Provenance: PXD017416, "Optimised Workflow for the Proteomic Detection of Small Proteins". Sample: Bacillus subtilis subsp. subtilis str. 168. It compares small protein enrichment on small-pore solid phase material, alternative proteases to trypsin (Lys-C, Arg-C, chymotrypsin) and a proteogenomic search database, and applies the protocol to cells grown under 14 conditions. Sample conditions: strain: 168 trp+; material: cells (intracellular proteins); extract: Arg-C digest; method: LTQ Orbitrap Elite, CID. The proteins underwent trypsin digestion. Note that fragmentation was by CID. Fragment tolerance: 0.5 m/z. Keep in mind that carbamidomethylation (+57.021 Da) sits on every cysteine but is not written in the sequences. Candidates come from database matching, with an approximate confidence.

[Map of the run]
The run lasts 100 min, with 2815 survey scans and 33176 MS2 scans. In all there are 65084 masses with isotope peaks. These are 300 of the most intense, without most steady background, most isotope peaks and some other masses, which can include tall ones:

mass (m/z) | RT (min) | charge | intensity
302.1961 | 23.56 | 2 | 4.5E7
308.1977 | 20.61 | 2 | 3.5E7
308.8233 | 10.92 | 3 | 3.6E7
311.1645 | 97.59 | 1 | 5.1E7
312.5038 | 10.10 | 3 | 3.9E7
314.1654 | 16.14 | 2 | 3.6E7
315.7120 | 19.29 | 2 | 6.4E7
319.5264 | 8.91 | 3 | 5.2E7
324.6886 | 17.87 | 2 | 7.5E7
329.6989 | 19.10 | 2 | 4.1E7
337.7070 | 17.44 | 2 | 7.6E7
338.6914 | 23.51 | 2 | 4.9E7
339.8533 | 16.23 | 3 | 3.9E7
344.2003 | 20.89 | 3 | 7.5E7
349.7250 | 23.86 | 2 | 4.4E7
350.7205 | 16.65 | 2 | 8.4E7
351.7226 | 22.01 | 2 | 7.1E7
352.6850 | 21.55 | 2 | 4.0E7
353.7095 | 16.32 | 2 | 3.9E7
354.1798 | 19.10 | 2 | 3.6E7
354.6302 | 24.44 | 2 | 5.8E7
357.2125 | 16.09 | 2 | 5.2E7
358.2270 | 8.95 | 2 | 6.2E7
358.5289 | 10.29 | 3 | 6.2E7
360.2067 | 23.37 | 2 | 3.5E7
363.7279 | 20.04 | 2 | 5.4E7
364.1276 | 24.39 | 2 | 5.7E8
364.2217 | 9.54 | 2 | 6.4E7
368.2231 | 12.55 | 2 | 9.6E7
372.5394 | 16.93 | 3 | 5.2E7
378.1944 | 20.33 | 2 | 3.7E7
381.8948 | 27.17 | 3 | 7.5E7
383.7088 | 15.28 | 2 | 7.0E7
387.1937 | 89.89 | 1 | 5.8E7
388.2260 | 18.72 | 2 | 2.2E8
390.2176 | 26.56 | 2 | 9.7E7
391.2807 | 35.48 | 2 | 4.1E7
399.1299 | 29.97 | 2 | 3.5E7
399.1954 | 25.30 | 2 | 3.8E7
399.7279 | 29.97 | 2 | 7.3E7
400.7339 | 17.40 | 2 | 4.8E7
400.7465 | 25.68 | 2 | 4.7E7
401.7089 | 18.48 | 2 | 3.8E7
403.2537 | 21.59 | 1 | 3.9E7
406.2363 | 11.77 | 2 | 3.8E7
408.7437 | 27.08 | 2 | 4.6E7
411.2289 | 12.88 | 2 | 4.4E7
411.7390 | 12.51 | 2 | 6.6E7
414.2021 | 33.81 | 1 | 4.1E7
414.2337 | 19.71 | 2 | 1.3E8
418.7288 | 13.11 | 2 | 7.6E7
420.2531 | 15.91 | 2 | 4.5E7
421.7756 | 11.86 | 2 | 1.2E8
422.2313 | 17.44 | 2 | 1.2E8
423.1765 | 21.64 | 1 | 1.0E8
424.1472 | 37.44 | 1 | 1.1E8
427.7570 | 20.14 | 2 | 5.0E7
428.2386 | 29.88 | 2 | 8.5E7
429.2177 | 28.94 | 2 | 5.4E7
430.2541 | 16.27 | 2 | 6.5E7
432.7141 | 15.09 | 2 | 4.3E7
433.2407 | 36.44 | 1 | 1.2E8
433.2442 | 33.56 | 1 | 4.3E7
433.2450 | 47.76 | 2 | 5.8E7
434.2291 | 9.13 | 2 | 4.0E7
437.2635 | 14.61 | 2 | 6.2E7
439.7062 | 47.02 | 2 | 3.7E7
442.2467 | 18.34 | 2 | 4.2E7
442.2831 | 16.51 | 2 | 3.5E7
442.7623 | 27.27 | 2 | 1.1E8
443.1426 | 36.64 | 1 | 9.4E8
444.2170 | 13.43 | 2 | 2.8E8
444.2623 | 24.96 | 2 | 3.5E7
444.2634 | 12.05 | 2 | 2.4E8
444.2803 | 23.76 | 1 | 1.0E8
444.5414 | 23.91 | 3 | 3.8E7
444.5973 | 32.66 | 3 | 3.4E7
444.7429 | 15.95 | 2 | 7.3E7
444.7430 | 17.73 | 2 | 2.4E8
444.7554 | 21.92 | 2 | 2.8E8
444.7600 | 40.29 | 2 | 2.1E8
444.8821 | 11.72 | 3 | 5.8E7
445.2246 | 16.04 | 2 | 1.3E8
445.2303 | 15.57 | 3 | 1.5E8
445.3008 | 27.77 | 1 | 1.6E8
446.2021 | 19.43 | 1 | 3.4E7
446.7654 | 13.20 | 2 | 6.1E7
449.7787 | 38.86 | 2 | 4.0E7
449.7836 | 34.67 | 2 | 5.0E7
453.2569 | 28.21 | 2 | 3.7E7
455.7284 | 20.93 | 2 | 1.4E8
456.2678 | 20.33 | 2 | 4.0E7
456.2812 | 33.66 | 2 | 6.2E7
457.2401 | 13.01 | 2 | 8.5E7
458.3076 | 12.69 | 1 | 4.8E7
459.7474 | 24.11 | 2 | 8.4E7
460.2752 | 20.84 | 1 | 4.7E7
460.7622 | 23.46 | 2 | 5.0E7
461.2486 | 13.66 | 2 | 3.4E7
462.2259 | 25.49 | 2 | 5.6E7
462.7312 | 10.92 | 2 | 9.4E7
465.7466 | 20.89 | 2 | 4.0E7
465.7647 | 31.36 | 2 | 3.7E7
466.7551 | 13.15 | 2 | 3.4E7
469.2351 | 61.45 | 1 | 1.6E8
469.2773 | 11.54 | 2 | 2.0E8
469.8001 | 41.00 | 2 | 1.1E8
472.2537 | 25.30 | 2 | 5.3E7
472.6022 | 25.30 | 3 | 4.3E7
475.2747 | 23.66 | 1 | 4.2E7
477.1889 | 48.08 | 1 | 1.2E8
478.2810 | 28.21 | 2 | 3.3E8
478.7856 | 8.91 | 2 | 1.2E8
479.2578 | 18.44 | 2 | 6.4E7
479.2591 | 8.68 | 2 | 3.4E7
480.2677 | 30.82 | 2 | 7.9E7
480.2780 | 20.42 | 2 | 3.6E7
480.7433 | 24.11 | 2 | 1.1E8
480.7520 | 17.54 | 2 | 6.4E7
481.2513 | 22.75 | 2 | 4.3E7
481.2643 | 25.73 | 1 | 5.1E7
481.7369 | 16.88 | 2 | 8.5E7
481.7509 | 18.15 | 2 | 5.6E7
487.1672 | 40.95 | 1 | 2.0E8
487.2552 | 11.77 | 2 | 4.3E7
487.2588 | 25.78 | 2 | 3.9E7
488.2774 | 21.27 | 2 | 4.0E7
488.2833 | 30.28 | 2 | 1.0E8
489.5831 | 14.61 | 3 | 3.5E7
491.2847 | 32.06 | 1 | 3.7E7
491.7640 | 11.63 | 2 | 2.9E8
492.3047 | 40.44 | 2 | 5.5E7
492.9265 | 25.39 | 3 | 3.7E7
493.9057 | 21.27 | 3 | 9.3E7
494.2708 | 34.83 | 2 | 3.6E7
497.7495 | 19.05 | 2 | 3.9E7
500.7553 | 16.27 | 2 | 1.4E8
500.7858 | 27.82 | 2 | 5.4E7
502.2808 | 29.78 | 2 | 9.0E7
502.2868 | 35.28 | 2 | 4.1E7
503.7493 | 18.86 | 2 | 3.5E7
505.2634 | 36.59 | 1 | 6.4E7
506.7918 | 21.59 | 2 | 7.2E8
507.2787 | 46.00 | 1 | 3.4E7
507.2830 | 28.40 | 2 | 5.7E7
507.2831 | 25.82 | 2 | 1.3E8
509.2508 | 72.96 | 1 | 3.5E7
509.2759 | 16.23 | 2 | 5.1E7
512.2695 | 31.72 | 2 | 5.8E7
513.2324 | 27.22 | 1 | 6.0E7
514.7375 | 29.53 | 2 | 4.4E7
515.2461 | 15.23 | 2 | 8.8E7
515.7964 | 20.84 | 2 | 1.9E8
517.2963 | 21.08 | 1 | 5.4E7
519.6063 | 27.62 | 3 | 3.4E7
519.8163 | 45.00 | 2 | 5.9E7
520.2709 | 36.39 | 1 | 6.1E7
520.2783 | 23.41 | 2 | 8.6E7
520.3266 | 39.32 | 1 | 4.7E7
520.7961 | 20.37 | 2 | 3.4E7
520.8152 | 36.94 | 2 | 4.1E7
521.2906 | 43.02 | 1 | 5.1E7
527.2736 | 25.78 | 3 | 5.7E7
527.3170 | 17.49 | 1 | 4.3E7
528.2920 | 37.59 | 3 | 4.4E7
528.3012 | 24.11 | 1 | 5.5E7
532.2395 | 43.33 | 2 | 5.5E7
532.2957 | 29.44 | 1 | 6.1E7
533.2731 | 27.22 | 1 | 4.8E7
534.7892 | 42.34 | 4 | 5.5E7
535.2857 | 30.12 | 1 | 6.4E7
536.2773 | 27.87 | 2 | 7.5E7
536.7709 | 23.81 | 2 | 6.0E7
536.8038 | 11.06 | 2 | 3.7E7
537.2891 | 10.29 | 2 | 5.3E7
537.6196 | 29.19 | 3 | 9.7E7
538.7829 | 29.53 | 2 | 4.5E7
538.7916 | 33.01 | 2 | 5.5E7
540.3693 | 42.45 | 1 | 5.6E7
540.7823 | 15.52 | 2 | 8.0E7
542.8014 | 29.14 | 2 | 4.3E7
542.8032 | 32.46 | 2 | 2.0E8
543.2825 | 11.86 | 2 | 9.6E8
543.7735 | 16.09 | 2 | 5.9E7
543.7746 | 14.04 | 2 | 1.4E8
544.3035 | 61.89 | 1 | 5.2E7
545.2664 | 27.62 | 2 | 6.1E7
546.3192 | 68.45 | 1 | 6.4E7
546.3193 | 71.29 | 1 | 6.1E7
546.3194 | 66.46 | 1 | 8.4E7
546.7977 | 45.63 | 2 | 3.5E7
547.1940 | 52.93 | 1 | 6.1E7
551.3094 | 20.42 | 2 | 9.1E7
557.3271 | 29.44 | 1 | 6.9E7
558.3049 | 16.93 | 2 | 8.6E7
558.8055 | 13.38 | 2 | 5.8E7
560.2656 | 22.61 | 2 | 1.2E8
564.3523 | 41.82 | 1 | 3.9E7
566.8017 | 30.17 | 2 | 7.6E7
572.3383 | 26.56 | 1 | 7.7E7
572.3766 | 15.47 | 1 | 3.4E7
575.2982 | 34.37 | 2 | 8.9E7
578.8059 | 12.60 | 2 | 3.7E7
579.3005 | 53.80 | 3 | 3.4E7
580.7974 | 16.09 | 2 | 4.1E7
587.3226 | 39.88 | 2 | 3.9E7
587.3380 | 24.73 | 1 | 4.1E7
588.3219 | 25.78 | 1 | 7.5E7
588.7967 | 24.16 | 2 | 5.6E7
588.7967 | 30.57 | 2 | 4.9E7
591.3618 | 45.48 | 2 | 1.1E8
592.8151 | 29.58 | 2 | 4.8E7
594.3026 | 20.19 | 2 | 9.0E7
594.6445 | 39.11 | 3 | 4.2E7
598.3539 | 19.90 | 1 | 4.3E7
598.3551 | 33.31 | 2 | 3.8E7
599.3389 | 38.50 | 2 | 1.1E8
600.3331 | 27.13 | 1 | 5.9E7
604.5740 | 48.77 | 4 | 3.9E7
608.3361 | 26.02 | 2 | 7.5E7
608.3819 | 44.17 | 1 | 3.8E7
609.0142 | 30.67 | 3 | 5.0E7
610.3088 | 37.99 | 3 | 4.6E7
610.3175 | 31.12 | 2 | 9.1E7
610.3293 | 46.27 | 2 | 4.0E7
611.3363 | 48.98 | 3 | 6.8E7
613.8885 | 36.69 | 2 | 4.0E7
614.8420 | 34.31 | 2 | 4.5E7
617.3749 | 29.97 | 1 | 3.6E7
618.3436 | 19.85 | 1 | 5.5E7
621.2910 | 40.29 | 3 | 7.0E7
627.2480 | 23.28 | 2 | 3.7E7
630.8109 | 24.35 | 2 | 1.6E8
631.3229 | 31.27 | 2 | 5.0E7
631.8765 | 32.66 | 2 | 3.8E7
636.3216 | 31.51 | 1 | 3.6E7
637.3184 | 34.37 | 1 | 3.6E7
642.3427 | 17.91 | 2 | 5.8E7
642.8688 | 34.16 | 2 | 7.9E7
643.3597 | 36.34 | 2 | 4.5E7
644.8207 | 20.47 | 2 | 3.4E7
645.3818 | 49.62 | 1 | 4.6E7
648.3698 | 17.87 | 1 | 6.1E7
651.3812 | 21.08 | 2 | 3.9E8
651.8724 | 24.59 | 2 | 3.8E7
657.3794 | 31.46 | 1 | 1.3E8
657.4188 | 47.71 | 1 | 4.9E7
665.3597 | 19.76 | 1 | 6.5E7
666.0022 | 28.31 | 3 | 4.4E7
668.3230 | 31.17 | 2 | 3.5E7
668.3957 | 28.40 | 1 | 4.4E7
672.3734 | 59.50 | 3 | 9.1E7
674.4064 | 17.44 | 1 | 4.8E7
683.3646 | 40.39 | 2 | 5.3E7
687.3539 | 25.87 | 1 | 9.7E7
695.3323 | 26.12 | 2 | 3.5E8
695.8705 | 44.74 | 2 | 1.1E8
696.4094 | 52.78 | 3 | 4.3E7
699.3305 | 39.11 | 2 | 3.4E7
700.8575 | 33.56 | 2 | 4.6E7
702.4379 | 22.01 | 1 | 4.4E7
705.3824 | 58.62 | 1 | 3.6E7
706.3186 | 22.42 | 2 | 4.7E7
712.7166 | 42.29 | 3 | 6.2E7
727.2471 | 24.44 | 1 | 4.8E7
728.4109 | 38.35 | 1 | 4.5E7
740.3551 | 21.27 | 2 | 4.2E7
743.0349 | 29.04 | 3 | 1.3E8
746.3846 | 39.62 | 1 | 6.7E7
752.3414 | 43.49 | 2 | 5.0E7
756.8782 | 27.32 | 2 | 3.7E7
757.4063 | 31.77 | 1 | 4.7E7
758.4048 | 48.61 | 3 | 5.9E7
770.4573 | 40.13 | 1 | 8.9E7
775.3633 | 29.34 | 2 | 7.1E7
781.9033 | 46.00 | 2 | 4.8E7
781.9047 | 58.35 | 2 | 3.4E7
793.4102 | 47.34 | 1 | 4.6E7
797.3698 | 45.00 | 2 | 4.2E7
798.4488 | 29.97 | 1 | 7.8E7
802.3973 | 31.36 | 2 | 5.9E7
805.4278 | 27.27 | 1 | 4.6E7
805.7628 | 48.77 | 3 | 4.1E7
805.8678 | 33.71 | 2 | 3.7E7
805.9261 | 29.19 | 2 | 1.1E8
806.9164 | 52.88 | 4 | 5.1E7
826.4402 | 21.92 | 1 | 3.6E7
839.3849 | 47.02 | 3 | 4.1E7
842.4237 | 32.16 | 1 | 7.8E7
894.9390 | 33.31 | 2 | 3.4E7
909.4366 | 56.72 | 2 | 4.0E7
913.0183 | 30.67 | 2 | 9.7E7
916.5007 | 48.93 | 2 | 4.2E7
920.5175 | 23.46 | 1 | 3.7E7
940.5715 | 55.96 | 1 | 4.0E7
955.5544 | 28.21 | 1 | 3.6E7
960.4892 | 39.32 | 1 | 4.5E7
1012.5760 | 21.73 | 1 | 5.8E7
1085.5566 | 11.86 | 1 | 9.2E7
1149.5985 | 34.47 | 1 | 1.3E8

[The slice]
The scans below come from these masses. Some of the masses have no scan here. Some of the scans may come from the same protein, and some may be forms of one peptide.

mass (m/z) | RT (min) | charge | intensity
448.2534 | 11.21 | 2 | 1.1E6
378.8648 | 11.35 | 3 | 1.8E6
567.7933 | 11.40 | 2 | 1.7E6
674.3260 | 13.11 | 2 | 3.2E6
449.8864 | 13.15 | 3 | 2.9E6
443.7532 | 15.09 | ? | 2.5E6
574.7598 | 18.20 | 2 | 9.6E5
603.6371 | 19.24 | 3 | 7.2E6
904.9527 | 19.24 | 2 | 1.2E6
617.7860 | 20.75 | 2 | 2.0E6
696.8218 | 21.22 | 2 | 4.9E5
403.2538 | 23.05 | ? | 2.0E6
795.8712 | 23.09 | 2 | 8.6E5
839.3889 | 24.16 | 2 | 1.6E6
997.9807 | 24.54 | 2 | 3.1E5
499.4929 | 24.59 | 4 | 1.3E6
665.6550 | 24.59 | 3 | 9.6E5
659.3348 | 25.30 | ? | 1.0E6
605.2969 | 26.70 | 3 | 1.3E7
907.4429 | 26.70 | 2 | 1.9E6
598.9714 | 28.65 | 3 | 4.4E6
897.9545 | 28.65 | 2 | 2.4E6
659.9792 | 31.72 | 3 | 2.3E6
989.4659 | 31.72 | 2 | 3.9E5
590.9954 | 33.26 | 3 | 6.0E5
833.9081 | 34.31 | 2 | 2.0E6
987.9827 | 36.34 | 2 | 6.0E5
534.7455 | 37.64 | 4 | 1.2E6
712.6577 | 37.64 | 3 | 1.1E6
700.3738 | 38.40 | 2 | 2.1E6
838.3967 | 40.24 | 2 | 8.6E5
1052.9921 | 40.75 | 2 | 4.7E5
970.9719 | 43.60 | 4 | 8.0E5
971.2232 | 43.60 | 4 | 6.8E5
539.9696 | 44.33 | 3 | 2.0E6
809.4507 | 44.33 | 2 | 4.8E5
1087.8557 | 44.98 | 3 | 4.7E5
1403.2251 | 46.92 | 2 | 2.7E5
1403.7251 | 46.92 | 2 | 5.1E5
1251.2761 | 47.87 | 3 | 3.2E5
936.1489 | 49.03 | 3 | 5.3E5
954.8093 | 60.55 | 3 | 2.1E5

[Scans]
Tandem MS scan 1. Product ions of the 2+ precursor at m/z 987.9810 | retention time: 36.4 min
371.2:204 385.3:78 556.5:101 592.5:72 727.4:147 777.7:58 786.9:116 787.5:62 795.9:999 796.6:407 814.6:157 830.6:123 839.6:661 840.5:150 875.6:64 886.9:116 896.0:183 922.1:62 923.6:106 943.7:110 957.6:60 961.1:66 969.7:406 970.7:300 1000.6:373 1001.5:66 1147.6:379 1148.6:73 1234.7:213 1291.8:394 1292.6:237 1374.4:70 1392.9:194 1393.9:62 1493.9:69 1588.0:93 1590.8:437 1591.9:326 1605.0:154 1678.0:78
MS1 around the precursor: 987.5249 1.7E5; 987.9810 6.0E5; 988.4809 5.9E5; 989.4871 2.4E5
Interpretation: IALSPTTGSFGEEENAPVR
Est. probability: 0.99
Annotated peaks:
y3	371.2
b4	385.3
y5	556.5
y15^2+	795.9
y7	814.6
y16-18^2+	830.6
y16^2+	839.6
y17^2+	896.0
y8	943.7
b10-18	957.6
y9	1000.6
y9 13C	1001.5
y10	1147.6
y10 13C	1148.6
y11	1234.7
y12	1291.8
y12 13C	1292.6
y13	1392.9
y13 13C	1393.9
y14	1493.9
b16-17	1588.0
y15	1590.8
y15 13C	1591.9
b16	1605.0
y16	1678.0

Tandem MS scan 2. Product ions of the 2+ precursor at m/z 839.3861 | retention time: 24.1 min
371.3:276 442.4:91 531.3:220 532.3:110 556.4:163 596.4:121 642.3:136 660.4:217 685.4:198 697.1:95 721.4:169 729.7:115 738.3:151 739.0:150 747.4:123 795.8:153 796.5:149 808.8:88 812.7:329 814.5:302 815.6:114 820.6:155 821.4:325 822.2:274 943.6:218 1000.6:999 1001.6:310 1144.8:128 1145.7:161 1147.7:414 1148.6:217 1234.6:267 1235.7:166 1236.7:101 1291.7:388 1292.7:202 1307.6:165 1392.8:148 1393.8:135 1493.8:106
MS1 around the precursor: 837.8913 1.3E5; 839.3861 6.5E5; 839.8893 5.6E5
Against scan 1, this peptide measures about 297.19 Da lighter. Recurring here: scan 1's y7, y8, y9, y10, y11, y12, y13 and y14. Moved by the same mass, divided by the ion's charge: scan 1's b16 to 1307.6 (b13 here), y17^2+ to 747.4 (y14^2+ here).
Interpretation: SPTTGSFGEEENAPVR
Est. probability: 0.99
Annotated peaks:
y3	371.3
y4	442.4
b6	531.3
y5	556.4
b7-18	660.4
y6	685.4
y13^2+	697.1
y14^2+	747.4
y7	814.5
y7 13C	815.6
y8	943.6
y9	1000.6
y9 13C	1001.6
y10	1147.7
y10 13C	1148.6
y11	1234.6
y11 13C	1235.7
y12	1291.7
y12 13C	1292.7
b13	1307.6
y13	1392.8
y13 13C	1393.8
y14	1493.8

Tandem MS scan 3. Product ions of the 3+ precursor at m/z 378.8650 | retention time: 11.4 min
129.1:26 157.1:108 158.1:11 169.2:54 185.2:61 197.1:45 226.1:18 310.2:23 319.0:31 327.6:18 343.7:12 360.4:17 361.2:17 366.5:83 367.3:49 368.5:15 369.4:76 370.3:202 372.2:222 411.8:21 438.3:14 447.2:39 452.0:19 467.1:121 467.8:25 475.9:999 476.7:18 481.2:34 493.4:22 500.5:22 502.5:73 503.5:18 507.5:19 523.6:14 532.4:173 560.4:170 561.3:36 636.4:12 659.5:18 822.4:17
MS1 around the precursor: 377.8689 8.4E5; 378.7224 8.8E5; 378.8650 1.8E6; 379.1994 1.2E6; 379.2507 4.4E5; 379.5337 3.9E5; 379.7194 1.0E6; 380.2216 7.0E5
Interpretation: AIKPEDNGYK
Est. probability: 0.99
Annotated peaks:
y1-18	129.1
a2 or b3^2+	157.1
b2	185.2
y2	310.2
y7^2+	411.8
y8-18^2+ or y8-17^2+	467.1
y8^2+	475.9
y4	481.2
y9^2+	532.4
y7	822.4

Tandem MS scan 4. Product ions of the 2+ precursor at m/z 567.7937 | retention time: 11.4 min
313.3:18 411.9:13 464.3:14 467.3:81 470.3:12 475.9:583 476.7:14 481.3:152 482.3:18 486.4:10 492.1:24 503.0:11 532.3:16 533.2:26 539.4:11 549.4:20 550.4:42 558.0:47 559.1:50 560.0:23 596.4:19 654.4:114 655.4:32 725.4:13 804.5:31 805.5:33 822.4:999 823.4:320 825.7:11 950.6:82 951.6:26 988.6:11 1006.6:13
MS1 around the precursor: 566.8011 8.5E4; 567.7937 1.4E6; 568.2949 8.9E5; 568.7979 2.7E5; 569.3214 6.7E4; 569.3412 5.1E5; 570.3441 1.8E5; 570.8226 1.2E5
The same neutral mass as scan 3, in a different charge state and at about the same time. Shared peaks include scan 3's y4, y7 and y8^2+.
Interpretation: AIKPEDNGYK
Est. probability: 0.99
Annotated peaks:
b3	313.3
y8^2+	475.9
y4	481.3
y4 13C	482.3
b6	654.4
b6 13C	655.4
y7-18	804.5
y7-17	805.5
y7	822.4
y7 13C	823.4
y8	950.6
y8 13C	951.6

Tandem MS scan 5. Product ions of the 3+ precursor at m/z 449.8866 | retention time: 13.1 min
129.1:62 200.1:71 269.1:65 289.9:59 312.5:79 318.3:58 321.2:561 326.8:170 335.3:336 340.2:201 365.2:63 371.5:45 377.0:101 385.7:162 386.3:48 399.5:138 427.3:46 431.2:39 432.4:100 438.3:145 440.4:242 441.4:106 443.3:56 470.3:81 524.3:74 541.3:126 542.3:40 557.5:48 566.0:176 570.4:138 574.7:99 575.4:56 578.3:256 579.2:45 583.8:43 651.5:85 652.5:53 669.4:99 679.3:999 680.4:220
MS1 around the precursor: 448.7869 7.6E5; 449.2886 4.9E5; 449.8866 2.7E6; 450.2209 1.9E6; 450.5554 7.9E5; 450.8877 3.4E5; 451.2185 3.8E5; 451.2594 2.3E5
Interpretation: AKAGQNVTQMHY
Est. probability: 0.85
Annotated peaks:
b2	200.1
b7^2+	335.3
y5^2+	340.2
b8-18^2+	377.0
b8^2+	385.7
b5-18	438.3
y10-18^2+	566.0
b6	570.4
y10^2+ or b11-18^2+	574.7
y4	578.3
y4 13C	579.2
b11^2+	583.8
b7	669.4
y5	679.3
y5 13C	680.4

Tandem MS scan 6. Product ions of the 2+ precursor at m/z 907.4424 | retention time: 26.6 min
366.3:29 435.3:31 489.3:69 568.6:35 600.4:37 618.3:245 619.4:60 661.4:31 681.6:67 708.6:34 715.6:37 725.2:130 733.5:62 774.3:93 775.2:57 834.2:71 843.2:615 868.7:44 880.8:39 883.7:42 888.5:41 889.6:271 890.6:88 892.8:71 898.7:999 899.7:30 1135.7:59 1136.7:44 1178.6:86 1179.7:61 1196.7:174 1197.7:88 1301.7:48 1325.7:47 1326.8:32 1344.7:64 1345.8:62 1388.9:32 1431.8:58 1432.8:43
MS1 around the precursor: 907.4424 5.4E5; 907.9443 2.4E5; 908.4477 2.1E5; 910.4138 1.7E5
Interpretation: EHVSPEFVRDEVASGR
Est. probability: 0.99
Annotated peaks:
b3	366.3
b4-18	435.3
y5	489.3
y10^2+	568.6
y6-18	600.4
y6	618.3
y6 13C	619.4
b6-18	661.4
y12^2+	681.6
y13^2+	725.2
y7	733.5
y14^2+	774.3
y15^2+	843.2
y8	889.6
y8 13C	890.6
prec-18^2+	898.7
y10	1135.7
y10 13C	1136.7
b10-18	1178.6
b10	1196.7
b10 13C	1197.7
b11	1325.7
b11 13C	1326.8
y12-17	1344.7
y12-17 13C	1345.8
y13-17	1431.8
y13-17 13C	1432.8

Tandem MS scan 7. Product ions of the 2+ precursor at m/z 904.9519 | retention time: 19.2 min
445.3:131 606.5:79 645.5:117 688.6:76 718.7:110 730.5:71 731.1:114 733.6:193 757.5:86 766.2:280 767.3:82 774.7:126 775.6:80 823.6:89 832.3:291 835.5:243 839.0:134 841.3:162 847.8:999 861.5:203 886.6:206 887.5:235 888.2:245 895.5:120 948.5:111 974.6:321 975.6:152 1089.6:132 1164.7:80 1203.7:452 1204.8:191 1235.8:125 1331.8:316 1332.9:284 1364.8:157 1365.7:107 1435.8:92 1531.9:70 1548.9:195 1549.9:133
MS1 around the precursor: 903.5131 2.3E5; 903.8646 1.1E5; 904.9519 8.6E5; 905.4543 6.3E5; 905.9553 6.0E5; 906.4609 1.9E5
Interpretation: DYAKKNDLSEAEAINK
Est. probability: 0.99
Annotated peaks:
y4	445.3
b5	606.5
y6	645.5
b13^2+	718.7
y13^2+	730.5
y14^2+ or b14-18^2+	766.2
y7	774.7
y7 13C	775.6
b15^2+	832.3
b7	835.5
y15^2+	847.8
y8	861.5
b8	948.5
y9	974.6
y9 13C	975.6
y10	1089.6
b10	1164.7
y11	1203.7
y11 13C	1204.8
b11	1235.8
y12	1331.8
y12 13C	1332.9
b12	1364.8
b12 13C	1365.7
b13	1435.8
b14-17	1531.9
b14	1548.9
b14 13C	1549.9

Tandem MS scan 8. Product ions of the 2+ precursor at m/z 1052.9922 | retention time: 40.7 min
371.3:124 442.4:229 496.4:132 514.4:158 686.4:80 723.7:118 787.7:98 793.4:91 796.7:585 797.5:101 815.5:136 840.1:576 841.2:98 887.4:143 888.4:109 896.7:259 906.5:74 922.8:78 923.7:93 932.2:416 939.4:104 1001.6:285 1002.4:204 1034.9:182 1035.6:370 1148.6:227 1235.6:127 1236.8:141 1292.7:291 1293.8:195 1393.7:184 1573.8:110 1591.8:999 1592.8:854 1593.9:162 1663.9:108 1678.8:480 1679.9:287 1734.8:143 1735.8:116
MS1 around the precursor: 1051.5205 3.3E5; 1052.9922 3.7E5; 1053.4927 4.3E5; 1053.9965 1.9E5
Compared with scan 1, the neutral mass is about 130.02 Da heavier. The peaks in common include scan 1's y3 and y16^2+. Moved by the same mass: that scan's b16 to 1734.8 (b17 here), y5 to 686.4 (y6 here).
Interpretation: EIALSPTTGSFGEEEN[+0.9840]APVR
Est. probability: 0.90
Annotated peaks:
y3	371.3
y4	442.4
b5-18	496.4
b5	514.4
y6	686.4
y15^2+	796.7
y7	815.5
y16^2+	840.1
y17^2+	896.7
y18-18^2+	922.8
y18^2+	932.2
y9	1001.6
y9 13C	1002.4
y10	1148.6
y11	1235.6
y12	1292.7
y12 13C	1293.8
y13	1393.7
y15-18	1573.8
y15	1591.8
y15 13C	1592.8
b16	1663.9
y16	1678.8
y16 13C	1679.9
b17	1734.8
b17 13C	1735.8

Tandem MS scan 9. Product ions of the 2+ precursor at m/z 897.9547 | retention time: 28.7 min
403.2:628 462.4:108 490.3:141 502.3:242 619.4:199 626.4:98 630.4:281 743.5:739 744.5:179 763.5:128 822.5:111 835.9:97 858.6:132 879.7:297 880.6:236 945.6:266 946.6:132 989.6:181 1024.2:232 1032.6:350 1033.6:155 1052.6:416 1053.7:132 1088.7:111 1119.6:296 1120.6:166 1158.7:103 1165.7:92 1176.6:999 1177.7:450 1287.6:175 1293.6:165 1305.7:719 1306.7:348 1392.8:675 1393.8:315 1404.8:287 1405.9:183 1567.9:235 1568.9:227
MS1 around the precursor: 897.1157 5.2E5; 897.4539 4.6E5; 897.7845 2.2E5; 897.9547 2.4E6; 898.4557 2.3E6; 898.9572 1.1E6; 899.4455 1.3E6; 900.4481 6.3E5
Interpretation: KVYVEGSSSDIQVPMR
Est. probability: 0.99
Annotated peaks:
y3	403.2
a4	462.4
b4	490.3
y4	502.3
b5	619.4
y5	630.4
y6	743.5
y6 13C	744.5
b7	763.5
a8	822.5
y7	858.6
y8	945.6
y8 13C	946.6
y9	1032.6
y9 13C	1033.6
b10	1052.6
b10 13C	1053.7
y10	1119.6
y10 13C	1120.6
b11	1165.7
y11	1176.6
y11 13C	1177.7
y12-18	1287.6
b12	1293.6
y12	1305.7
y12 13C	1306.7
b13	1392.8
b13 13C	1393.8
y13	1404.8
y13 13C	1405.9
y14	1567.9
y14 13C	1568.9

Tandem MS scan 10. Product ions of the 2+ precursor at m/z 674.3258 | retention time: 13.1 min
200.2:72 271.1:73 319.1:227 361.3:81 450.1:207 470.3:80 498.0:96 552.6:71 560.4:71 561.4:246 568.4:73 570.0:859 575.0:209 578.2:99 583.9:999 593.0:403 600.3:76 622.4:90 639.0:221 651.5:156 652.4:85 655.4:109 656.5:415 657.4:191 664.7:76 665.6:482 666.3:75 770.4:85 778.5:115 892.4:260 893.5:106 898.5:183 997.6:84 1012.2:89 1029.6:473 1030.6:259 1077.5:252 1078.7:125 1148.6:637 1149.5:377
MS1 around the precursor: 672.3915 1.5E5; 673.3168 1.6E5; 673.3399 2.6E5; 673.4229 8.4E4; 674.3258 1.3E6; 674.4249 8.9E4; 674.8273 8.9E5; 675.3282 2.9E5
Same neutral mass as scan 5, at another charge and at about the same time. The peaks in common include scan 5's b2, b11^2+ and y4.
Interpretation: AKAGQNVTQMHY
Est. probability: 0.99
Annotated peaks:
b2	200.2
b3	271.1
y2	319.1
y3	450.1
y4-18	560.4
y10^2+ or b11-18^2+	575.0
y4	578.2
b11^2+	583.9
y11^2+	639.0
prec-18^2+	665.6
b8	770.4
y6	778.5
y7	892.4
y7 13C	893.5
b9	898.5
b10	1029.6
b10 13C	1030.6
y9	1077.5
y9 13C	1078.7
y10	1148.6
y10 13C	1149.5

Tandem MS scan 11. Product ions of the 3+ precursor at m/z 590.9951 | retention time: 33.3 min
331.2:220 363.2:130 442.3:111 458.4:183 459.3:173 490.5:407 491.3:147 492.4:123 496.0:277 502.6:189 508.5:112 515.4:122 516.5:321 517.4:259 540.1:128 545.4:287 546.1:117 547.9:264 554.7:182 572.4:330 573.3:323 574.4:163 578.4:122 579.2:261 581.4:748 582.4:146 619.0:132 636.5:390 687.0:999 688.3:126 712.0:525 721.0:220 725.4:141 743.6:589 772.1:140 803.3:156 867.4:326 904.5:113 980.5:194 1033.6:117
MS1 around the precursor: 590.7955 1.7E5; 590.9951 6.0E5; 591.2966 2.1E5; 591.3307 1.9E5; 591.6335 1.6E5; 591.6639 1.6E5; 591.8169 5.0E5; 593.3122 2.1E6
Interpretation: EGVITYKIAAHAADLAK
Est. probability: 0.99
Annotated peaks:
y3	331.2
y7^2+	363.2
y13^3+	458.4
y10^2+	490.5
y11^2+	554.7
b12-18^2+	619.0
y12^2+	636.5
y13^2+	687.0
b14-18^2+	712.0
b14^2+	721.0
y7	725.4
y14^2+	743.6
y9	867.4
b8	904.5
y10	980.5

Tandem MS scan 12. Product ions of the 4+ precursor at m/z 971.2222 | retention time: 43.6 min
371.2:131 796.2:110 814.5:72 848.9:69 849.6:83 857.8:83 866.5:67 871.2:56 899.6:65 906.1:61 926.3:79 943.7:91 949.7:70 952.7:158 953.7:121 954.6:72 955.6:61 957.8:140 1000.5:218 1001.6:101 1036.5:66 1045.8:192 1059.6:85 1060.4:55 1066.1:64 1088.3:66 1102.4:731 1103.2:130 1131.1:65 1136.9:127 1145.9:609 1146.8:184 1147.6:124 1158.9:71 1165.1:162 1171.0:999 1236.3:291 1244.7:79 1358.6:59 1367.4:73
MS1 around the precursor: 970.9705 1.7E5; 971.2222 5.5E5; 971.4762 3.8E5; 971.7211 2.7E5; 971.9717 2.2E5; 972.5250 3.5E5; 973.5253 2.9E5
Interpretation: KVYVEGSSSDIQ[+0.9840]VPMREIALSPTTGSFGEEENAPVR with an M+1 precursor
Est. probability: 0.60
Alternatives: KVYVEGSSSDIQVPMREIALSPTTGSFGEEENAPVR with an M+2 precursor (confidence 0.25)
Deamidation and a 13C precursor both add about 1 Da.
Annotated peaks under the best match:
y3	371.2
y15^2+ or y7-18	796.2
y7	814.5
y8	943.7
y9	1000.5
y9 13C	1001.6
b19^2+	1045.8
y31^3+	1088.3
b20^2+	1102.4
b21^2+	1145.9
b33^3+	1171.0
y23^2+	1244.7

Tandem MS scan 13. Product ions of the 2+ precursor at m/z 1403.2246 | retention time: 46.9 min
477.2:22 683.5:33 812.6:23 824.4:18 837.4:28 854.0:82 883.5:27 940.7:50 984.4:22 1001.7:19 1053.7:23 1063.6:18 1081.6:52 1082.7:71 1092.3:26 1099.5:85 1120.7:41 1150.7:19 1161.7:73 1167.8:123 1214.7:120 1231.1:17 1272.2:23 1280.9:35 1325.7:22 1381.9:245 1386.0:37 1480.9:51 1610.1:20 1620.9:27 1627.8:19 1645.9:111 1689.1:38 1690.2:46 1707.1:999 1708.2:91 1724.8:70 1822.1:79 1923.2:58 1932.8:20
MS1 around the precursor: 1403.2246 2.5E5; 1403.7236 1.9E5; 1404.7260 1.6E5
Interpretation: VYDTSGPYTDPEVTINIQEGLKPLR
Est. probability: 0.99
Annotated peaks:
y6	683.5
y7	812.6
y15^2+	854.0
b8	883.5
y8	940.7
b9	984.4
y9	1053.7
b10-18	1081.6
y19^2+	1092.3
b10	1099.5
y20^2+	1120.7
y10-17	1150.7
y10	1167.8
y22^2+	1214.7
y23^2+	1272.2
y11	1280.9
b12	1325.7
y12	1381.9
y13	1480.9
y14	1610.1
b15-18	1620.9
y15-18	1689.1
y15	1707.1
y15 13C	1708.2
a16	1724.8
y16	1822.1
y17	1923.2

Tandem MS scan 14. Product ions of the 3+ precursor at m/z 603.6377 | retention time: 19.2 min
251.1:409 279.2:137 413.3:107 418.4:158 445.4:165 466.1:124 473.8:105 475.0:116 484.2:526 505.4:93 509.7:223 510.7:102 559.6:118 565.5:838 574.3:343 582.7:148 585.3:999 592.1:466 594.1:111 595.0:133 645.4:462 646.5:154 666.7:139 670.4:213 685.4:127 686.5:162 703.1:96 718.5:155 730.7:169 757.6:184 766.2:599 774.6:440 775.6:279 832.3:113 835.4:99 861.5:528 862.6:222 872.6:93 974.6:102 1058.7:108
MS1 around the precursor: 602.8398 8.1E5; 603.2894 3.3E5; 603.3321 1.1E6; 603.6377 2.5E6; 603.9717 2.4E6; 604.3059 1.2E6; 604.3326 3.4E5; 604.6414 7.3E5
Same neutral mass as scan 7, at another charge and at about the same time. Recurring here: scan 7's b13^2+, b15^2+, y4, y6, y7, y8, y9 and y13^2+.
Interpretation: DYAKKNDLSEAEAINK
Est. probability: 0.99
Annotated peaks:
a2	251.1
b2	279.2
b7^2+	418.4
y4	445.4
b8^2+	475.0
y15^3+	565.5
y5	574.3
b10^2+	582.7
y6	645.4
y6 13C	646.5
y12^2+	666.7
b13^2+	718.5
y13^2+	730.7
y14^2+	766.2
y7	774.6
y7 13C	775.6
b15^2+	832.3
b7	835.4
y8	861.5
y8 13C	862.6
y9	974.6

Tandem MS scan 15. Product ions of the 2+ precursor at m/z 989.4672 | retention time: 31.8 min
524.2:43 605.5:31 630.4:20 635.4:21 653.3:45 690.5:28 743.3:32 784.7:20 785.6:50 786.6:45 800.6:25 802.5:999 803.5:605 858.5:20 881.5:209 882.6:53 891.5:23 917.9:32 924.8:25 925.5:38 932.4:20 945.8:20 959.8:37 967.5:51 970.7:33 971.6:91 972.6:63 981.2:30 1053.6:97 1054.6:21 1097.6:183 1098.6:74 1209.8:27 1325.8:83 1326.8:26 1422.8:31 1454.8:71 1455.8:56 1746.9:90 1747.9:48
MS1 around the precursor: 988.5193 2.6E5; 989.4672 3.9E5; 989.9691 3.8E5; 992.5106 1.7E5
Interpretation: [-17.0265]-QKWITERGDVEEYEGR
Est. probability: 0.90
Annotated peaks:
y4	524.2
y10^2+	605.5
y5-18	635.4
y5	653.3
y7	881.5
y7 13C	882.6
b7	925.5
y9	1053.6
y9 13C	1054.6
b9	1097.6
b9 13C	1098.6
y10	1209.8
b11	1325.8
b11 13C	1326.8
y12-17	1422.8
b12	1454.8
b12 13C	1455.8
b14	1746.9
b14 13C	1747.9

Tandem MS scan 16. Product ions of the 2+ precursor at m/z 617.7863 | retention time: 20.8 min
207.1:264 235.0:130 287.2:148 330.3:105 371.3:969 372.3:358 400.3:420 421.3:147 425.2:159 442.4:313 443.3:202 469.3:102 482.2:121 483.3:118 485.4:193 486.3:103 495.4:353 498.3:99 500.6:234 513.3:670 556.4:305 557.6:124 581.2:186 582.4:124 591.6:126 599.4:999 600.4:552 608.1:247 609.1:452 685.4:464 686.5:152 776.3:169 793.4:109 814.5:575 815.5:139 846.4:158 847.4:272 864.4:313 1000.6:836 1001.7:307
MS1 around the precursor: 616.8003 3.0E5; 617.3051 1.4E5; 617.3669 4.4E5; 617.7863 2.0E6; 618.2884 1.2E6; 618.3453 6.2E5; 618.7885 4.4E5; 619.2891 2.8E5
Compared with scan 2, the neutral mass is about 443.20 Da lighter. Recurring here: that scan's y3, y4, y5, y6, y7 and y9. Moved by the same mass: scan 2's b13 to 864.4 (b8 here).
Interpretation: SFGEEENAPVR
Est. probability: 0.99
Annotated peaks:
a2	207.1
y3	371.3
b4	421.3
y4	442.4
y5	556.4
prec-18^2+	609.1
y6	685.4
y6 13C	686.5
b7-17	776.3
b7	793.4
y7	814.5
y7 13C	815.5
b8-18	846.4
b8-17	847.4
b8	864.4
y9	1000.6
y9 13C	1001.7

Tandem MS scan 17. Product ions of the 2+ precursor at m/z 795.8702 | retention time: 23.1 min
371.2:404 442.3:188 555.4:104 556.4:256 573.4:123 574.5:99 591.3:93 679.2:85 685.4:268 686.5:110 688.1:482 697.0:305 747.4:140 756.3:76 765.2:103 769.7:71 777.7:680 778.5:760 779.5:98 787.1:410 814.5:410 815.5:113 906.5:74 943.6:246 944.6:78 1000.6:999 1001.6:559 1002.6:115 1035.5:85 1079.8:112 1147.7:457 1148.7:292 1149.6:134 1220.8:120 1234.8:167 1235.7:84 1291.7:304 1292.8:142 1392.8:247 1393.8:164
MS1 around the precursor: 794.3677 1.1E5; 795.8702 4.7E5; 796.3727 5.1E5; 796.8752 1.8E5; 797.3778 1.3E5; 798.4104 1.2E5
Against scan 2, this peptide measures about 87.03 Da lighter. Recurring here: that scan's y8, y9, y10, y11, y12, y13, y13^2+ and y14^2+. Shifted by that mass: that scan's b13 to 1220.8 (b12 here).
Interpretation: PTTGSFGEEENAPVR
Est. probability: 0.99
Annotated peaks:
y3	371.2
y4	442.3
y5	556.4
b6-18	573.4
b6	591.3
y6	685.4
y6 13C	686.5
y13-18^2+	688.1
y13^2+	697.0
y14^2+	747.4
b8	777.7
prec-18^2+	787.1
y7	814.5
y7 13C	815.5
b9	906.5
y8	943.6
y8 13C	944.6
y9	1000.6
y9 13C	1001.6
b10	1035.5
y10	1147.7
y10 13C	1148.7
b12	1220.8
y11	1234.8
y11 13C	1235.7
y12	1291.7
y12 13C	1292.8
y13	1392.8
y13 13C	1393.8

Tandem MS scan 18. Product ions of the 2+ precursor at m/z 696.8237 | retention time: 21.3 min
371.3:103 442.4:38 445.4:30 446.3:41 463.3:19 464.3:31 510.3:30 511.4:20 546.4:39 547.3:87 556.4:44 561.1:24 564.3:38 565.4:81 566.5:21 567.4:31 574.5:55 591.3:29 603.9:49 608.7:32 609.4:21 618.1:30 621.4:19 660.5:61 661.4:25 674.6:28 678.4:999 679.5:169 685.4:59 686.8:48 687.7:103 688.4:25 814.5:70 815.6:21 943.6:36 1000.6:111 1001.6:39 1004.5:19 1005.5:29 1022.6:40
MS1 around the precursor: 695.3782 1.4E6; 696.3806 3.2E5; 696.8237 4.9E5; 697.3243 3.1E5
Against scan 16, this peptide measures about 158.07 Da heavier. Shared peaks include that scan's y3, y4, y5, y6, y7 and y9. Moved by the same mass: that scan's b8 to 1022.6 (b10 here).
Interpretation: TGSFGEEENAPVR
Est. probability: 0.99
Annotated peaks:
y3	371.3
y4	442.4
y5	556.4
y10-18^2+	565.4
y10^2+	574.5
y11^2+	618.1
y6	685.4
prec-18^2+	687.7
y7	814.5
y7 13C	815.6
y8	943.6
y9	1000.6
y9 13C	1001.6
b10-18	1004.5
b10-17	1005.5
b10	1022.6

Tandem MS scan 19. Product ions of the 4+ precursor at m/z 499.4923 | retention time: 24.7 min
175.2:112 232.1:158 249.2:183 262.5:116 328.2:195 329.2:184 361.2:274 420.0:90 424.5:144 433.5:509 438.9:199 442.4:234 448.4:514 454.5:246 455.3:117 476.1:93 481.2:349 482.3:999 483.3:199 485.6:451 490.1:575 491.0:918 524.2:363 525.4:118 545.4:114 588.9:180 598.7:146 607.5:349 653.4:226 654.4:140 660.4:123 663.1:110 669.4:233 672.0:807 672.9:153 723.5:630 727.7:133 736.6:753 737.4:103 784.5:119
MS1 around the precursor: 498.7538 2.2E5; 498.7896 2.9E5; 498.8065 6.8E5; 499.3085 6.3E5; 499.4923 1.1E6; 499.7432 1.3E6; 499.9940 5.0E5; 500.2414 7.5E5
Interpretation: QKWITERGDVEEYEGR
Est. probability: 0.90
Annotated peaks:
y1	175.2
y2	232.1
y3	361.2
b11^3+	448.4
y4	524.2
y4 13C	525.4
b14^3+	588.9
b10^2+	607.5
y5	653.4
b11^2+	672.0
b12^2+	736.6

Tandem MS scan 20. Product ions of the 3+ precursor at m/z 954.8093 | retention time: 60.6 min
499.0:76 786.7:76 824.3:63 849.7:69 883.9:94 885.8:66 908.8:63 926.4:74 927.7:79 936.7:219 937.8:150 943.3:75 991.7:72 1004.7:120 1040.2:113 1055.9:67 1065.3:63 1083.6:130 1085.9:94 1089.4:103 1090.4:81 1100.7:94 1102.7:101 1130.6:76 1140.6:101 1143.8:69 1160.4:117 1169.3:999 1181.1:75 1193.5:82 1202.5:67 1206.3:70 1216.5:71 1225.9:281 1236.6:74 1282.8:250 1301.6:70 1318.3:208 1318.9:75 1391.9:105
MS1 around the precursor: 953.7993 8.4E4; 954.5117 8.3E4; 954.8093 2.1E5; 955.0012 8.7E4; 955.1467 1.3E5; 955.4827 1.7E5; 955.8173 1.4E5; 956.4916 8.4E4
Interpretation: INANIGNSAVTSSIEEEVEKMTWAIR
Est. probability: 0.90
Annotated peaks:
y17^2+	1004.7
y18^2+	1040.2
y19^2+	1083.6
y20^2+	1140.6
y21^2+	1169.3
y22^2+	1225.9
y23^2+	1282.8
y24^2+	1318.3
y11	1391.9

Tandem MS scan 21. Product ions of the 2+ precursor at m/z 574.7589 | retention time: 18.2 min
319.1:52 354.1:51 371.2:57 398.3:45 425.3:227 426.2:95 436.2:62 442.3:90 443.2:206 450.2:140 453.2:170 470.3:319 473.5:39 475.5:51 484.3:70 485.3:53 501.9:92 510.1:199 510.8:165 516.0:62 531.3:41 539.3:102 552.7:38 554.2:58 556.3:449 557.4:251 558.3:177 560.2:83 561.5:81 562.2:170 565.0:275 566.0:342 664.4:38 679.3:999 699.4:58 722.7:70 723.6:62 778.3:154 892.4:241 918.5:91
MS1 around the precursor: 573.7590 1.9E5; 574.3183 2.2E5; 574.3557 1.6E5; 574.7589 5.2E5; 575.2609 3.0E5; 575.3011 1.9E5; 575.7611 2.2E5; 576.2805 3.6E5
Compared with scan 10, this peptide measures about 199.13 Da lighter. Shared peaks include scan 10's y2, y3, y6 and y7. Shifted by that mass, divided by the ion's charge: that scan's b9 to 699.4 (b7 here), y11^2+ to 539.3 (y9^2+ here).
Interpretation: AGQNVTQMHY
Est. probability: 0.99
Annotated peaks:
y2	319.1
b4-17	354.1
b4	371.2
a5	442.3
y3	450.2
b5-17	453.2
b5	470.3
y8-18^2+	501.9
y8^2+	510.8
y9^2+	539.3
b6-17	554.2
y4-18	560.2
prec-18^2+	566.0
y5	679.3
b7	699.4
y6	778.3
y7	892.4

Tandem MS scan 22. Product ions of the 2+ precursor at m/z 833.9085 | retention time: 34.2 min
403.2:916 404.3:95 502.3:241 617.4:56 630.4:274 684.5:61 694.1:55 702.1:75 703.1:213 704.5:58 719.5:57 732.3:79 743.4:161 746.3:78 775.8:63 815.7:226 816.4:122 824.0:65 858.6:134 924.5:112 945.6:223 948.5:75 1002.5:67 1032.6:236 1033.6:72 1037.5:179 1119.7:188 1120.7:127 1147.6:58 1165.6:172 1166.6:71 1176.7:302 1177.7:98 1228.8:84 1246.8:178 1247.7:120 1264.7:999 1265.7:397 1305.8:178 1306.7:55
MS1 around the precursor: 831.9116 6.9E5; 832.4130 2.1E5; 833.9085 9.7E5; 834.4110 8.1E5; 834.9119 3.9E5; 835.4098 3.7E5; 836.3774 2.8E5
Compared with scan 9, this peptide measures about 128.09 Da lighter. Recurring here: that scan's y5, y6, y7, y8, y9, y10, y11 and y12. Moved by the same mass: that scan's b10 to 924.5 (b9 here), b11 to 1037.5 (b10 here), b12 to 1165.6 (b11 here), b13 to 1264.7 (b12 here).
Interpretation: VYVEGSSSDIQVPMR
Est. probability: 0.99
Annotated peaks:
y3	403.2
y3 13C	404.3
y4	502.3
b6-18	617.4
y5	630.4
y13-18^2+	694.1
y13^2+	703.1
b7-18	704.5
y6	743.4
y7	858.6
b9	924.5
y8	945.6
y9	1032.6
y9 13C	1033.6
b10	1037.5
y10	1119.7
y10 13C	1120.7
b11-18	1147.6
b11	1165.6
b11 13C	1166.6
y11	1176.7
y11 13C	1177.7
b12-18	1246.8
b12	1264.7
b12 13C	1265.7
y12	1305.8
y12 13C	1306.7

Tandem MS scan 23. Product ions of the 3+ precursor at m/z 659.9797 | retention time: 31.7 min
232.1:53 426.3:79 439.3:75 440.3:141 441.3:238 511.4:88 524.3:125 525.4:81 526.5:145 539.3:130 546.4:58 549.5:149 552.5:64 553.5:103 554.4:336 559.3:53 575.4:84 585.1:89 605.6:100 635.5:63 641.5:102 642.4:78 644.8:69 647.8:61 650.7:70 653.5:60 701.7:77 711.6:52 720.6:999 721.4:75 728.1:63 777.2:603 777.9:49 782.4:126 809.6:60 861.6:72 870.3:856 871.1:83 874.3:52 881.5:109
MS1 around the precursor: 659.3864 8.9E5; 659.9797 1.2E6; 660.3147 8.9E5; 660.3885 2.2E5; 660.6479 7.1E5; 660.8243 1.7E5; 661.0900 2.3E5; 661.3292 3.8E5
Same neutral mass as scan 15, at another charge and at about the same time. Recurring here: that scan's y4, y5, y7 and y10^2+.
Interpretation: [-17.0265]-QKWITERGDVEEYEGR
Est. probability: 0.99
Annotated peaks:
y2	232.1
b3	426.3
a4	511.4
y4	524.3
b4	539.3
b9^2+	549.5
y10^2+	605.6
y5	653.5
y12^2+	720.6
b12^2+	728.1
y13^2+	777.2
y6	782.4
b13^2+	809.6
y14^2+	870.3
b14^2+	874.3
y7	881.5

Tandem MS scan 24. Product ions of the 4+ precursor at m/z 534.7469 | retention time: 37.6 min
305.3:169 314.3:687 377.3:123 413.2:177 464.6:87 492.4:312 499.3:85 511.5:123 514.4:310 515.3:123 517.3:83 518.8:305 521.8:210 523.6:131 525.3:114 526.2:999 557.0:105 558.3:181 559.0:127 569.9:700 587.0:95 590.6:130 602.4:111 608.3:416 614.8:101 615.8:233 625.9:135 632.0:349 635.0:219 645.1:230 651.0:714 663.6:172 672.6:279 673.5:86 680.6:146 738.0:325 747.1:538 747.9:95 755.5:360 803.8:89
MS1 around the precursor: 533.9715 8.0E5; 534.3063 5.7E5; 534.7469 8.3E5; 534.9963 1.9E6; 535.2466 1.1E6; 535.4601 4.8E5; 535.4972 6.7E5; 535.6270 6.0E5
Interpretation: WGADTMMDLSTGKDIHTTR
Est. probability: 0.99
Annotated peaks:
y5^2+	314.3
y3	377.3
y13^3+	492.4
b9^2+	511.5
y4	514.4
y4 13C	515.3
y10^2+	558.3
y15^3+	569.9
y16^3+	608.3
y11^2+	614.8
y17^3+	632.0
y18^3+	651.0
y12^2+	672.6
y13^2+	738.0
b14^2+	755.5

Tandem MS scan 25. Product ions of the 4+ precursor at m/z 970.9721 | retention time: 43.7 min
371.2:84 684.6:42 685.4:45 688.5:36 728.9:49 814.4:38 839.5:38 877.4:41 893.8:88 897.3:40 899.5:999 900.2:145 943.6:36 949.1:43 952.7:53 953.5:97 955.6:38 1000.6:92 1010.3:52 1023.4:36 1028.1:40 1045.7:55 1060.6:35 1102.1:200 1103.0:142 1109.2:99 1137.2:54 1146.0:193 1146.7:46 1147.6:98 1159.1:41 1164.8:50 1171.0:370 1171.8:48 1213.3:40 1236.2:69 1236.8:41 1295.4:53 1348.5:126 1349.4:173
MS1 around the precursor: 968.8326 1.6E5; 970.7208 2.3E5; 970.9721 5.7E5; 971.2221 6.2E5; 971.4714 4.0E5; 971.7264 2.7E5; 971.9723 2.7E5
Interpretation: KVYVEGSSSDIQVPMREIALSPTTGSFGEEENAPVR with an M+1 precursor
Est. probability: 0.70
Alternatives: KVYVEGSSSDIQ[+0.9840]VPMREIALSPTTGSFGEEENAPVR (confidence 0.10)
Deamidation and a 13C precursor both add about 1 Da.
Annotated peaks under the best match:
y3	371.2
y6	685.4
y7	814.4
y16^2+	839.5
b17^2+	953.5
y9	1000.6
b18^2+	1010.3
b19^2+	1045.7
b20^2+	1102.1
b31^3+	1109.2
b21^2+	1146.0
y10	1147.6
b33^3+	1171.0
b24^2+	1295.4
y25-18^2+	1349.4

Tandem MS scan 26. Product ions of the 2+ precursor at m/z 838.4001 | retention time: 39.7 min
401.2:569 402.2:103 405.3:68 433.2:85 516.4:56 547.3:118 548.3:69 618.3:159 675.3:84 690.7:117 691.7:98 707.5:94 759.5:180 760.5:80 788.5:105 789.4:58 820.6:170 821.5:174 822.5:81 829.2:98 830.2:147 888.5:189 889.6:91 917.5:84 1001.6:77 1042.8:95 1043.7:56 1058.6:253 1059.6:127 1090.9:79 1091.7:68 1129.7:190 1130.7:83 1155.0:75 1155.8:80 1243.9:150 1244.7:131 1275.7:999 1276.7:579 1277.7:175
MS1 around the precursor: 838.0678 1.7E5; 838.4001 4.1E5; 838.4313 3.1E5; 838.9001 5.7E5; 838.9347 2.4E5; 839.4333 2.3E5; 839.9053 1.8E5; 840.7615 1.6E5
Interpretation: WRDQFNLSLDPER
Est. probability: 0.85
Annotated peaks:
y3	401.2
y3 13C	402.2
y4	516.4
b10	1275.7
b10 13C	1276.7

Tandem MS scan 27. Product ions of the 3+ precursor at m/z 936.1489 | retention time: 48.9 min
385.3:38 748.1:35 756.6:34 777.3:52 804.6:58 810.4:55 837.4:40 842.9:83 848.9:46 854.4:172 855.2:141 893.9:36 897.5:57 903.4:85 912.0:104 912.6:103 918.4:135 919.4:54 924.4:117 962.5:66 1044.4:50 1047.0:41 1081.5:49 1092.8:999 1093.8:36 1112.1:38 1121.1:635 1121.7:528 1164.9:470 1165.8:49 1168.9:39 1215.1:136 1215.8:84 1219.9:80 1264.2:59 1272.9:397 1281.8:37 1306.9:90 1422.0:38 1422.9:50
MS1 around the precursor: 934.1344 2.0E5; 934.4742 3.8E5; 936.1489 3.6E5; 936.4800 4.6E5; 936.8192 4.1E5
Relative to scan 13, the neutral mass is about 0.99 Da heavier. Shared peaks include scan 13's y15^2+, y19^2+, y20^2+ and y22^2+.
Interpretation: VYDTSGPYTDPEVTINIQ[+0.9840]EGLKPLR
Est. probability: 0.60
Alternatives: VYDTSGPYTDPEVTIN[+0.9840]IQEGLKPLR (confidence 0.30)
The doubt is over which residue is modified.
Annotated peaks under the best match:
y3	385.3
y23-18^3+	842.9
y23^3+	848.9
y15^2+	854.4
y24^3+ or y16-18^2+	903.4
y16^2+	912.0
y8-17 or b17-18^2+	924.4
y17^2+	962.5
y18^2+	1044.4
b10-18	1081.5
y19^2+	1092.8
y20-18^2+	1112.1
y20^2+	1121.1
y21^2+	1164.9
y22^2+	1215.1
y23^2+	1272.9
y11	1281.8

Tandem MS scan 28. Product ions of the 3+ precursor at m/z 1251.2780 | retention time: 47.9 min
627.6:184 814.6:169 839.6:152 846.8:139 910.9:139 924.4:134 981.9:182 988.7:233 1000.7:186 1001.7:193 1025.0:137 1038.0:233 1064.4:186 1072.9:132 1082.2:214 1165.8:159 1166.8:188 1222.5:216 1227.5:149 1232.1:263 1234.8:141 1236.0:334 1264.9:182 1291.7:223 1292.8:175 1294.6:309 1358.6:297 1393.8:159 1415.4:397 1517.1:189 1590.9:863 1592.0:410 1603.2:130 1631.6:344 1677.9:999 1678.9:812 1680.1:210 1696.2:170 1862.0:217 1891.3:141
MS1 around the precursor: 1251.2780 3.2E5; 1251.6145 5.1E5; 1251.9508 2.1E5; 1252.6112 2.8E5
Against scan 1, the neutral mass is about 1776.86 Da heavier. Recurring here: scan 1's y7, y9, y11, y12, y15, y16 and y16^2+.
Interpretation: VYVEGSSSDIQVPMREIALSPTTGSFGEEENAPVR
Est. probability: 0.90
Annotated peaks:
y7	814.6
y16^2+	839.6
b18^2+	981.9
y9	1000.7
b19^2+	1038.0
b20-18^2+	1072.9
b11	1165.8
b23-18^2+	1222.5
y11	1234.8
y23-18^2+	1236.0
b12	1264.9
y12	1291.7
y12 13C	1292.8
y24^2+	1294.6
y25^2+	1358.6
y15	1590.9
y15 13C	1592.0
y30^2+	1603.2
y31^2+	1631.6
y16	1677.9
y16 13C	1678.9
y32^2+	1696.2
y18	1862.0

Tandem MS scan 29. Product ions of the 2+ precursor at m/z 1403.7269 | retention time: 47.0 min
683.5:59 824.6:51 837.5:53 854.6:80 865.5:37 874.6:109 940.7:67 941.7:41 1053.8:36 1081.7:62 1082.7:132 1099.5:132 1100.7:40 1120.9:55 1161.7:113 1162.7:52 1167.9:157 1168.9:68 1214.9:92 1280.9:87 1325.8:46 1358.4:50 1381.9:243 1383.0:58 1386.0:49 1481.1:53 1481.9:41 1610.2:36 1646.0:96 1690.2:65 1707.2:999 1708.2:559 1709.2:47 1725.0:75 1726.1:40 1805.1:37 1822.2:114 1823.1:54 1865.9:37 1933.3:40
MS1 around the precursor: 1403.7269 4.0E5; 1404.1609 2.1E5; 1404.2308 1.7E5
Interpretation: VYDTSGPYTDPEVTINIQEGLKPLR with an M+1 precursor
Est. probability: 0.99
Annotated peaks:
y6	683.5
b8-18	865.5
y8	940.7
y8 13C	941.7
y9	1053.8
b10-18	1081.7
b10	1099.5
b10 13C	1100.7
y20^2+	1120.9
y10	1167.9
y10 13C	1168.9
y22^2+	1214.9
y11	1280.9
b12	1325.8
y12	1381.9
y12 13C	1383.0
y13	1481.1
y14	1610.2
y15-17	1690.2
y15	1707.2
y15 13C	1708.2
a16	1725.0
y16-17	1805.1
y16	1822.2
y16 13C	1823.1
b17	1865.9

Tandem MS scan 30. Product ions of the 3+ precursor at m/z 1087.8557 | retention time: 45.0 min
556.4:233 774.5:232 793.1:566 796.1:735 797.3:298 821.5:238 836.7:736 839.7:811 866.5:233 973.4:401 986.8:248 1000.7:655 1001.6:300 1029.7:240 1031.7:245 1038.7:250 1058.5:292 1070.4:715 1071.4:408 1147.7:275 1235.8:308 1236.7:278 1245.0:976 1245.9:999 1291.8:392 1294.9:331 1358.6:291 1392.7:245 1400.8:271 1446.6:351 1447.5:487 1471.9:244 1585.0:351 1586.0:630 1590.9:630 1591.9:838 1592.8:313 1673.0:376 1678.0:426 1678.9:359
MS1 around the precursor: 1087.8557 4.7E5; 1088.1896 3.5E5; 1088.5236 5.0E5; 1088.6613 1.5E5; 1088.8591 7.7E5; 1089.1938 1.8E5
Compared with scan 28, the neutral mass is about 490.27 Da lighter. The peaks in common include that scan's y9, y12, y15, y16, y16^2+ and y25^2+. Moved by the same mass, divided by the ion's charge: that scan's b12 to 774.5 (b8 here), b19^2+ to 793.1 (b15^2+ here).
Interpretation: GSSSDIQVPMREIALSPTTGSFGEEENAPVR
Est. probability: 0.90
Annotated peaks:
y5	556.4
b8	774.5
b15^2+	793.1
y15^2+	796.1
b16^2+	836.7
y16^2+	839.7
y9	1000.7
y9 13C	1001.6
b21^2+	1058.5
y10	1147.7
y23^2+	1245.0
y12	1291.8
y25^2+	1358.6
y13	1392.7
b13	1400.8
b28^2+	1446.6
b14	1471.9
b15	1585.0
y15	1590.9
y16	1678.0
y16 13C	1678.9

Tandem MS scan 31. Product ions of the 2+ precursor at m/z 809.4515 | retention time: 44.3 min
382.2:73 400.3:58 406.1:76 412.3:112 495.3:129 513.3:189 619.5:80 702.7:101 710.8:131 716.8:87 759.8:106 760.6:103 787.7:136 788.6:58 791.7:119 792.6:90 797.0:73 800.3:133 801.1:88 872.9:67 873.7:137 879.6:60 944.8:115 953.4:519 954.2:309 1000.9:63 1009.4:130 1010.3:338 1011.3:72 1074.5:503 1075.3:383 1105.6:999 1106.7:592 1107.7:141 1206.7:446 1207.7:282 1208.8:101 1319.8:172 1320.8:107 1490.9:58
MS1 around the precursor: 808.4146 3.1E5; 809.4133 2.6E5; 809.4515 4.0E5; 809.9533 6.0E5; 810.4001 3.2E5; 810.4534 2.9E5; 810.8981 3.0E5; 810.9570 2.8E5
Interpretation: KGIITPEMEFIAIR
Est. probability: 0.90
Annotated peaks:
b4	412.3
b5-18	495.3
b5	513.3
y5	619.5
prec-18^2+	800.3
y7	879.6
y9	1105.6
y9 13C	1106.7
y10	1206.7
y10 13C	1207.7
y11	1319.8
y11 13C	1320.8

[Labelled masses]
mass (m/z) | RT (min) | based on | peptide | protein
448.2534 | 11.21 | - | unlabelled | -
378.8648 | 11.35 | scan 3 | AIKPEDNGYK | thiC
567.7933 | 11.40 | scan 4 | AIKPEDNGYK | thiC
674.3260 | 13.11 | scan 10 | AKAGQNVTQMHY | thiC
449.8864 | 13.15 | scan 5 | AKAGQNVTQMHY | thiC
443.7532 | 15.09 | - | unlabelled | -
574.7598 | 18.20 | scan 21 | AGQNVTQMHY | thiC
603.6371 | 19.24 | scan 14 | DYAKKNDLSEAEAINK | thiC
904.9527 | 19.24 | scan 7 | DYAKKNDLSEAEAINK | thiC
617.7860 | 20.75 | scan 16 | SFGEEENAPVR | thiC
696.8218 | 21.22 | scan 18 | TGSFGEEENAPVR | thiC
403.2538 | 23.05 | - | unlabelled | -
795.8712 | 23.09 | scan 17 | PTTGSFGEEENAPVR | thiC
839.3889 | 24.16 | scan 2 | SPTTGSFGEEENAPVR | thiC
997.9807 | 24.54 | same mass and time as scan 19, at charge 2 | QKWITERGDVEEYEGR | thiC
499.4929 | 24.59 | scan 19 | QKWITERGDVEEYEGR | thiC
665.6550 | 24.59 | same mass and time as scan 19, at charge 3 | QKWITERGDVEEYEGR | thiC
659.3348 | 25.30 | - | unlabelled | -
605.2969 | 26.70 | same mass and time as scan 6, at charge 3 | EHVSPEFVRDEVASGR | thiC
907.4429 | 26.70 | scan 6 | EHVSPEFVRDEVASGR | thiC
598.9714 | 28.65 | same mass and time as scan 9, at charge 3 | KVYVEGSSSDIQVPMR | thiC
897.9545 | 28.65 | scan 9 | KVYVEGSSSDIQVPMR | thiC
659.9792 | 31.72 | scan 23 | [-17.0265]-QKWITERGDVEEYEGR | thiC
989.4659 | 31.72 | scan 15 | [-17.0265]-QKWITERGDVEEYEGR | thiC
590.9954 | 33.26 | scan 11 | EGVITYKIAAHAADLAK | thiC
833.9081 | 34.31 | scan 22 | VYVEGSSSDIQVPMR | thiC
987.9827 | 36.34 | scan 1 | IALSPTTGSFGEEENAPVR | thiC
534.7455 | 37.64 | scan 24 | WGADTMMDLSTGKDIHTTR | thiC
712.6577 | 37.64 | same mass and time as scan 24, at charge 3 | WGADTMMDLSTGKDIHTTR | thiC
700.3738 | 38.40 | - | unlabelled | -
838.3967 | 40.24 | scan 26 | WRDQFNLSLDPER | thiC
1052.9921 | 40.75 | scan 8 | EIALSPTTGSFGEEEN[+0.9840]APVR | thiC
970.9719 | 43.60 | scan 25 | KVYVEGSSSDIQVPMREIALSPTTGSFGEEENAPVR with an M+1 precursor (uncertain) | thiC, if the peptide is right
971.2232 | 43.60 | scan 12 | KVYVEGSSSDIQ[+0.9840]VPMREIALSPTTGSFGEEENAPVR with an M+1 precursor (uncertain) | thiC
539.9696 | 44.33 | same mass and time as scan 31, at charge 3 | KGIITPEMEFIAIR | thiC
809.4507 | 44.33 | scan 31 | KGIITPEMEFIAIR | thiC
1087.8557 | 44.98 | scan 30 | GSSSDIQVPMREIALSPTTGSFGEEENAPVR | thiC
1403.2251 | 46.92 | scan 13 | VYDTSGPYTDPEVTINIQEGLKPLR | thiC
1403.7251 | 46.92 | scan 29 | VYDTSGPYTDPEVTINIQEGLKPLR with an M+1 precursor | thiC
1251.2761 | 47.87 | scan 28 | VYVEGSSSDIQVPMREIALSPTTGSFGEEENAPVR | thiC
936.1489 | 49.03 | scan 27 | VYDTSGPYTDPEVTINIQ[+0.9840]EGLKPLR (site uncertain) | thiC
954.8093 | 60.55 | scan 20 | INANIGNSAVTSSIEEEVEKMTWAIR | thiC

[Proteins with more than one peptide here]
- Scans 1, 2, 3, 4, 5, 6, 7, 8, 9, 10, 11, 12, 13, 14, 15, 16, 17, 18, 19, 20, 21, 22, 23, 24, 26, 27, 28, 29, 30 and 31: 23 peptides of Phosphomethylpyrimidine synthase (thiC, P45740). These scans cover residues 22-108, 126-137, 140-169, 194-238, 470-486, 507-519 and 557-572 of its 590 residues. Scan 25 may belong here too.